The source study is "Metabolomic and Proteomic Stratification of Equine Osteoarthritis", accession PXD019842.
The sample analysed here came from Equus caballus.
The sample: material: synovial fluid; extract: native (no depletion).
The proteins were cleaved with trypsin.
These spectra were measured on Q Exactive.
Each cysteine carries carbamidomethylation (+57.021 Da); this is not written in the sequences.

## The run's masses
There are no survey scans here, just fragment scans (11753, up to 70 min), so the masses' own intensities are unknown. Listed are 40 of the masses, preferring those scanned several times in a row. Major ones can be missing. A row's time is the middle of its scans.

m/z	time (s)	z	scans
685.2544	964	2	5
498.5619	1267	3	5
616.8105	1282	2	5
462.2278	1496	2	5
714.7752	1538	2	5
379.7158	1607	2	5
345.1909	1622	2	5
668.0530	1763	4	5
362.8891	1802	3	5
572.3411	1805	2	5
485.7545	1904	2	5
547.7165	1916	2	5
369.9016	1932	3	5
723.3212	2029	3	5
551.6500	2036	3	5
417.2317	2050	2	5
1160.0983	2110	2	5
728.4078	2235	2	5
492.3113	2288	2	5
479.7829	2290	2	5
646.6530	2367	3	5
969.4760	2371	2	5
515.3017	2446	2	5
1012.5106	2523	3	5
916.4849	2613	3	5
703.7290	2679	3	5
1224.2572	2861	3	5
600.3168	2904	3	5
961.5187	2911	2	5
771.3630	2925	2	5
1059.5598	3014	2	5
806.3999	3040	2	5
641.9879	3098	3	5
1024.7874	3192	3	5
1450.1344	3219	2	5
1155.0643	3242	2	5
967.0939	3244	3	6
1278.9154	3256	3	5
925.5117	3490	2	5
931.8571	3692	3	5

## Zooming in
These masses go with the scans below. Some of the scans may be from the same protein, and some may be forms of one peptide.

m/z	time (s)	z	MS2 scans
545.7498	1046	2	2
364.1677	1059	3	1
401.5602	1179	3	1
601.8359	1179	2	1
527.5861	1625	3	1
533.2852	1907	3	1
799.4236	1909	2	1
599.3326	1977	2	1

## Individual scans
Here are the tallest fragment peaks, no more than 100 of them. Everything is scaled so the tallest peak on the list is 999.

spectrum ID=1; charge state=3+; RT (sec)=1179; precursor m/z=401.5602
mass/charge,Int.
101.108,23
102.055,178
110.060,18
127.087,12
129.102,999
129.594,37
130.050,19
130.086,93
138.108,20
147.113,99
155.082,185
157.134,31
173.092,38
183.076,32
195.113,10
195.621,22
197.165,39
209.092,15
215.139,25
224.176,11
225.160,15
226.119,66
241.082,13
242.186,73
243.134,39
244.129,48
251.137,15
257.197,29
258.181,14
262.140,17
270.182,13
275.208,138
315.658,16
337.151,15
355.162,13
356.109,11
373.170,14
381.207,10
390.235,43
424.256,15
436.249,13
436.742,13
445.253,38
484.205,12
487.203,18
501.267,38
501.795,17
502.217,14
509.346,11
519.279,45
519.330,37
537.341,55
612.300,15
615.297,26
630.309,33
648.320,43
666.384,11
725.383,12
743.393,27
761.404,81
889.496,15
Candidate peptides: {"EALKLEEDKK": 0.99}
Assigned peaks: 129.102 -> y1-H2O | 102.055 -> a1 | 275.208 -> y2 | 147.113 -> y1 | 130.086 -> y1-NH3 | 761.404 -> y6 | 537.341 -> b5-H2O | 519.279 -> y4 | 648.320 -> y5 | 390.235 -> y3 | 173.092 -> a2 | 501.267 -> y4-H2O | 445.253 -> y7++ | 129.594 -> y2-NH3++ | 630.309 -> y5-H2O | 183.076 -> b2-H2O | 257.197 -> y2-H2O | 743.393 -> y6-H2O | 101.108 -> imm. K | 195.621 -> y3++ | 138.108 -> y2++ | 487.203 -> int. LEED | 501.795 -> y8++ | 315.658 -> y5-H2O++ | 889.496 -> y7 | 251.137 -> y4-H2O++ | 424.256 -> b4-H2O | 373.170 -> int. EDK | 258.181 -> y2-NH3 | 502.217 -> int. EEDK | 436.742 -> y7-NH3++ | 436.249 -> y7-H2O++ | 355.162 -> int. EDK-H2O | 666.384 -> b6-H2O | 381.207 -> y6++

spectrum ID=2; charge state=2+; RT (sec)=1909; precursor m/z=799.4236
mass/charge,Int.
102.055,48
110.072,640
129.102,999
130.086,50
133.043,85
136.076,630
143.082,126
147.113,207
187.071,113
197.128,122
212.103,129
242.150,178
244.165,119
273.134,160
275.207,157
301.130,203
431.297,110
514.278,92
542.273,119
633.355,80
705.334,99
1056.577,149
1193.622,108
Candidate peptides: {"AAVYHYFISDGVKK": 0.99}
Assigned peaks: 129.102 -> y1-H2O | 110.072 -> imm. H | 136.076 -> imm. Y | 147.113 -> y1 | 301.130 -> int. YH | 242.150 -> b3 | 273.134 -> int. YH-CO | 275.207 -> y2 | 1056.577 -> y9 | 143.082 -> b2 | 542.273 -> b5 | 431.297 -> y4 | 1193.622 -> y10 | 705.334 -> b6 | 514.278 -> a5 | 633.355 -> y6 | 130.086 -> y1-NH3

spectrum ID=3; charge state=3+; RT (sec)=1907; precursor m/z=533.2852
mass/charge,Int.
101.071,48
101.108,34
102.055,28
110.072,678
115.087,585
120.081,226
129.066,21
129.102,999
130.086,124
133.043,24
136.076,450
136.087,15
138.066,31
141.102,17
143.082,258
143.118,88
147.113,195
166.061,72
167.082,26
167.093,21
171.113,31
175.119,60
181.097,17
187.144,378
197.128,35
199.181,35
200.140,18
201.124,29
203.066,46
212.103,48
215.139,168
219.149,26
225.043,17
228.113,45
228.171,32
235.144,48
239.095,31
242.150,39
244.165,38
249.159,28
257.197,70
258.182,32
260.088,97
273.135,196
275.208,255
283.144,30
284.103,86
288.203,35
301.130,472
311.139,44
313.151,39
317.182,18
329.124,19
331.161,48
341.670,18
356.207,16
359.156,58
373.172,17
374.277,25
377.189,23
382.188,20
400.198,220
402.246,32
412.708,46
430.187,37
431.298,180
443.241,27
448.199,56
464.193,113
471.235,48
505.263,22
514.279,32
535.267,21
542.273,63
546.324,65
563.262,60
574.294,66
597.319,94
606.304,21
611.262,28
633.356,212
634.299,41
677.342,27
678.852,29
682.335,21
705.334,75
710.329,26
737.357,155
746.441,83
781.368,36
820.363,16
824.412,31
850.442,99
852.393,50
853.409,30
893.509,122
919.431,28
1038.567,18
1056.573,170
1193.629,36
The same neutral mass as scan 2, in a different charge state and at about the same time. The peaks in common include scan 2's b5, b6, y1, y2, y4, y6, y9 and y10.
Candidate peptides: {"AAVYHYFISDGVKK": 0.99}
Assigned peaks: 129.102 -> y1-H2O | 110.072 -> imm. H | 115.087 -> a2 | 301.130 -> int. YH | 136.076 -> imm. Y | 143.082 -> b2 | 275.208 -> y2 | 120.081 -> imm. F | 400.198 -> int. VYH | 633.356 -> y6 | 273.135 -> int. YH-CO | 147.113 -> y1 | 431.298 -> y4 | 1056.573 -> y9 | 130.086 -> y1-NH3 | 893.509 -> y8 | 464.193 -> int. YHY | 260.088 -> int. SDG | 597.319 -> y10++ | 143.118 -> int. AV-CO | 746.441 -> y7 | 705.334 -> b6 | 257.197 -> y2-H2O | 546.324 -> y5 | 542.273 -> b5 | 563.262 -> int. VYHY | 359.156 -> int. SDGV | 448.199 -> int. HYF | 471.235 -> int. AVYH | 203.066 -> int. SD | 311.139 -> int. YF | 242.150 -> b3 | 1193.629 -> y10 | 101.108 -> imm. K | 228.171 -> int. VK | 514.279 -> a5 | 258.182 -> y2-NH3 | 171.113 -> int. AV | 283.144 -> int. YF-CO | 201.124 -> int. IS | 678.852 -> y11++ | 611.262 -> int. YHYF | 677.342 -> a6 | 374.277 -> y3 | 317.182 -> y6++ | 1038.567 -> y9-H2O | 373.172 -> int. ISDG

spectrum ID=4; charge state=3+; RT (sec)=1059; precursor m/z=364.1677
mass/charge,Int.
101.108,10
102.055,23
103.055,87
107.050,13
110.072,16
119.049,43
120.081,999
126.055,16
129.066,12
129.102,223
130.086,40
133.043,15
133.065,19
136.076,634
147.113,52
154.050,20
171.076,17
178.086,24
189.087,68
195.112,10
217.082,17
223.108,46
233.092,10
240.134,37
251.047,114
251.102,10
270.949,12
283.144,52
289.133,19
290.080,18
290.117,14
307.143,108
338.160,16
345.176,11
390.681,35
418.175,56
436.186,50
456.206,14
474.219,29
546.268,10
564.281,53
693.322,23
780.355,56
Candidate peptides: {"FYSEKECK": 0.99}
Assigned peaks: 120.081 -> imm. F | 136.076 -> imm. Y | 129.102 -> y1-H2O | 307.143 -> y2 | 189.087 -> int. SE-CO | 780.355 -> y6 | 418.175 -> y3-H2O | 564.281 -> y4 | 147.113 -> y1 | 283.144 -> a2 | 436.186 -> y3 | 223.108 -> int. YS-CO | 130.086 -> y1-NH3 | 390.681 -> y6++ | 474.219 -> int. SEKE | 693.322 -> y5 | 102.055 -> imm. E | 289.133 -> y2-H2O | 290.080 -> int. EC | 217.082 -> int. SE | 338.160 -> y5-H2O++ | 133.043 -> imm. C(cam) | 290.117 -> y2-NH3 | 345.176 -> int. SEK | 233.092 -> int. YS-H2O | 101.108 -> imm. K | 546.268 -> y4-H2O | 251.102 -> int. YS

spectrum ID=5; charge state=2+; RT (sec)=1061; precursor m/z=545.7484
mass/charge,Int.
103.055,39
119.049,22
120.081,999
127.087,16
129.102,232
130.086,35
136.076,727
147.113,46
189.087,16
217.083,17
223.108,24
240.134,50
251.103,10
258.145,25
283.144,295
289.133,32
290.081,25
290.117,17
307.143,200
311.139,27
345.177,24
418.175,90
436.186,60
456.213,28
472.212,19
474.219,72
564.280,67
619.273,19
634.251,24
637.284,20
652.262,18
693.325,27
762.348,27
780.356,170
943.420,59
Same neutral mass as scan 4, in a different charge state and at about the same time. Recurring here: scan 4's y1, y2, y3, y4, y5 and y6.
Candidate peptides: {"FYSEKECK": 0.99}
Assigned peaks: 120.081 -> imm. F | 136.076 -> imm. Y | 283.144 -> a2 | 129.102 -> y1-H2O | 307.143 -> y2 | 780.356 -> y6 | 418.175 -> y3-H2O | 474.219 -> int. SEKE | 564.280 -> y4 | 436.186 -> y3 | 943.420 -> y7 | 240.134 -> int. EK-H2O | 147.113 -> y1 | 130.086 -> y1-NH3 | 289.133 -> y2-H2O | 762.348 -> y6-H2O | 311.139 -> b2 | 693.325 -> y5 | 290.081 -> int. EC | 258.145 -> int. EK | 345.177 -> int. SEK | 223.108 -> int. YS-CO | 472.212 -> y7++ | 217.083 -> int. SE | 290.117 -> y2-NH3 | 189.087 -> int. SE-CO | 251.103 -> int. YS

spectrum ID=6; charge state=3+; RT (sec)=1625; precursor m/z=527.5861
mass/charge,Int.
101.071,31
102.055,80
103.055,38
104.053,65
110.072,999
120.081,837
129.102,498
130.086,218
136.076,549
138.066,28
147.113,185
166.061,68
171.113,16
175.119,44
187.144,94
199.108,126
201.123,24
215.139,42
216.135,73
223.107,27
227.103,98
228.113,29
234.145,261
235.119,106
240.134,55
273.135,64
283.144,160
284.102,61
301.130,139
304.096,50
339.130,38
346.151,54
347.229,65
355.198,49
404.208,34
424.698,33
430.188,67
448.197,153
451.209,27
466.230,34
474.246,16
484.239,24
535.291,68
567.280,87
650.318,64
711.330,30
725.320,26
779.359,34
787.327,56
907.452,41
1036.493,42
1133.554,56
Candidate peptides: {"FYHPEKEDGMLSK": 0.99}
Assigned peaks: 110.072 -> imm. H | 120.081 -> imm. F | 136.076 -> imm. Y | 129.102 -> y1-H2O | 234.145 -> y2 | 130.086 -> y1-NH3 | 147.113 -> y1 | 283.144 -> a2 | 448.197 -> b3 | 301.130 -> int. YH | 199.108 -> int. PE-CO | 235.119 -> int. HP | 227.103 -> int. PE | 567.280 -> y10++ | 102.055 -> imm. E | 216.135 -> y2-H2O | 535.291 -> y5 | 430.188 -> b3-H2O | 104.053 -> imm. M | 347.229 -> y3 | 273.135 -> int. YH-CO | 650.318 -> y6 | 1133.554 -> y10 | 304.096 -> int. DGM | 355.198 -> int. PEK | 1036.493 -> y9 | 907.452 -> y8 | 779.359 -> y7 | 201.123 -> int. LS | 484.239 -> int. PEKE

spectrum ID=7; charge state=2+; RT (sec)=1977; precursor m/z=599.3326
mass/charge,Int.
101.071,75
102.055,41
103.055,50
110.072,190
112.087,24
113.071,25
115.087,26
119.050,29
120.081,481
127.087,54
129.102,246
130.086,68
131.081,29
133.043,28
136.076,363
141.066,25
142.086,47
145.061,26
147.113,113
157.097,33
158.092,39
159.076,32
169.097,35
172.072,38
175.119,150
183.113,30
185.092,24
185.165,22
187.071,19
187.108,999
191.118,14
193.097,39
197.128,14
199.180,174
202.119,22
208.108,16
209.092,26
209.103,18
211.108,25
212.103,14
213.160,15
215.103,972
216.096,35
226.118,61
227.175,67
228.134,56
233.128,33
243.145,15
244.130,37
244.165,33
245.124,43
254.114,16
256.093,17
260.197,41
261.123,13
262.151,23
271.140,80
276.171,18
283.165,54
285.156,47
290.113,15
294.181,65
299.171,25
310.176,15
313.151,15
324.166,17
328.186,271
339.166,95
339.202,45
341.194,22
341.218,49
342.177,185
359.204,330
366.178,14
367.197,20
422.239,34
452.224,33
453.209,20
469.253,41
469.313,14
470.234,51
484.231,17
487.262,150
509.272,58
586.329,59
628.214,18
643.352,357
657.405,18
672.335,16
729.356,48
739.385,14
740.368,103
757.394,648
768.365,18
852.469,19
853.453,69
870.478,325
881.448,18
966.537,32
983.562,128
Candidate peptides: {"DVLLNGVQPSR": 0.99}
Assigned peaks: 187.108 -> a2 | 215.103 -> b2 | 757.394 -> y7 | 643.352 -> y6 | 359.204 -> y3 | 870.478 -> y8 | 328.186 -> b3 | 129.102 -> int. GV-CO | 342.177 -> y3-NH3 | 199.180 -> int. LL-CO | 175.119 -> y1 | 487.262 -> y4 | 983.562 -> y9 | 740.368 -> y7-NH3 | 271.140 -> int. NGV | 101.071 -> imm. Q | 853.453 -> y8-NH3 | 227.175 -> int. LL | 226.118 -> int. QP | 586.329 -> y5 | 228.134 -> int. LN | 470.234 -> y4-NH3 | 341.218 -> int. LLN | 285.156 -> y5-NH3++ | 245.124 -> y2-NH3 | 469.253 -> y4-H2O | 158.092 -> y1-NH3 | 172.072 -> int. NG | 157.097 -> int. GV | 966.537 -> y9-NH3 | 112.087 -> imm. R-NH3 | 185.092 -> int. PS | 262.151 -> y2 | 341.194 -> y3-H2O | 185.165 -> int. VL-CO | 852.469 -> y8-H2O | 313.151 -> int. QPS | 310.176 -> b3-H2O | 213.160 -> int. VL | 739.385 -> y7-H2O

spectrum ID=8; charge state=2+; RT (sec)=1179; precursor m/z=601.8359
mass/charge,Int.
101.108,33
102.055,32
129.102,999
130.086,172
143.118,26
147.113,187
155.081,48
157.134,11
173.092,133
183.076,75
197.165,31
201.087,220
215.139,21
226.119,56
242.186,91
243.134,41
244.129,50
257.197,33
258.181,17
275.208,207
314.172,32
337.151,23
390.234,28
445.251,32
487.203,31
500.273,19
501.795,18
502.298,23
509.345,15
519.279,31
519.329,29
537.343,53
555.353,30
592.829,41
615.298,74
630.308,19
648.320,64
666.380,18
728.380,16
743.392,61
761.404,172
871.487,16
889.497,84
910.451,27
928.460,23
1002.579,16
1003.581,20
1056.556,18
The same neutral mass as scan 1, at another charge and at about the same time. The peaks in common include that scan's y2, y3, y4, y5, y6, y7, y7++ and y8++.
Candidate peptides: {"EALKLEEDKK": 0.99}
Assigned peaks: 129.102 -> y1-H2O | 201.087 -> b2 | 275.208 -> y2 | 147.113 -> y1 | 130.086 -> y1-NH3 | 761.404 -> y6 | 173.092 -> a2 | 242.186 -> int. LK | 889.497 -> y7 | 183.076 -> b2-H2O | 648.320 -> y5 | 743.392 -> y6-H2O | 537.343 -> b5-H2O | 244.129 -> int. DK | 592.829 -> precursor-H2O++ | 243.134 -> int. LE | 101.108 -> imm. K | 257.197 -> y2-H2O | 102.055 -> a1 | 445.251 -> y7++ | 314.172 -> b3 | 519.279 -> y4 | 487.203 -> int. LEED | 555.353 -> b5 | 390.234 -> y3 | 910.451 -> b8-H2O | 928.460 -> b8 | 215.139 -> int. LE-CO | 1003.581 -> y8 iso1 | 630.308 -> y5-H2O | 500.273 -> int. KLEE | 666.380 -> b6-H2O | 1056.556 -> b9 | 501.795 -> y8++ | 258.181 -> y2-NH3 | 1002.579 -> y8 | 871.487 -> y7-H2O

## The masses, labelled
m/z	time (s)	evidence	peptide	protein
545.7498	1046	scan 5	FYSEKECK	AMBP
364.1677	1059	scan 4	FYSEKECK	AMBP
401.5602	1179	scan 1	EALKLEEDKK	Complement C3 (A0A9L0RG95)
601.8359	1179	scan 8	EALKLEEDKK	Complement C3 (A0A9L0RG95)
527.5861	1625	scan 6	FYHPEKEDGMLSK	Complement C3 (A0A9L0RG95)
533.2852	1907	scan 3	AAVYHYFISDGVKK	Complement C3 (A0A9L0RG95)
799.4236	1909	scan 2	AAVYHYFISDGVKK	Complement C3 (A0A9L0RG95)
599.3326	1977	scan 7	DVLLNGVQPSR	Complement C3 (A0A9L0RG95)

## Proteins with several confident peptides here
- Scans 1, 2, 3, 6, 7 and 8: 4 peptides of Complement C3 (C3, A0A9L0RG95). These scans cover residues 378-388, 987-1000, 1565-1577 and 1665-1674 of its 1736 residues.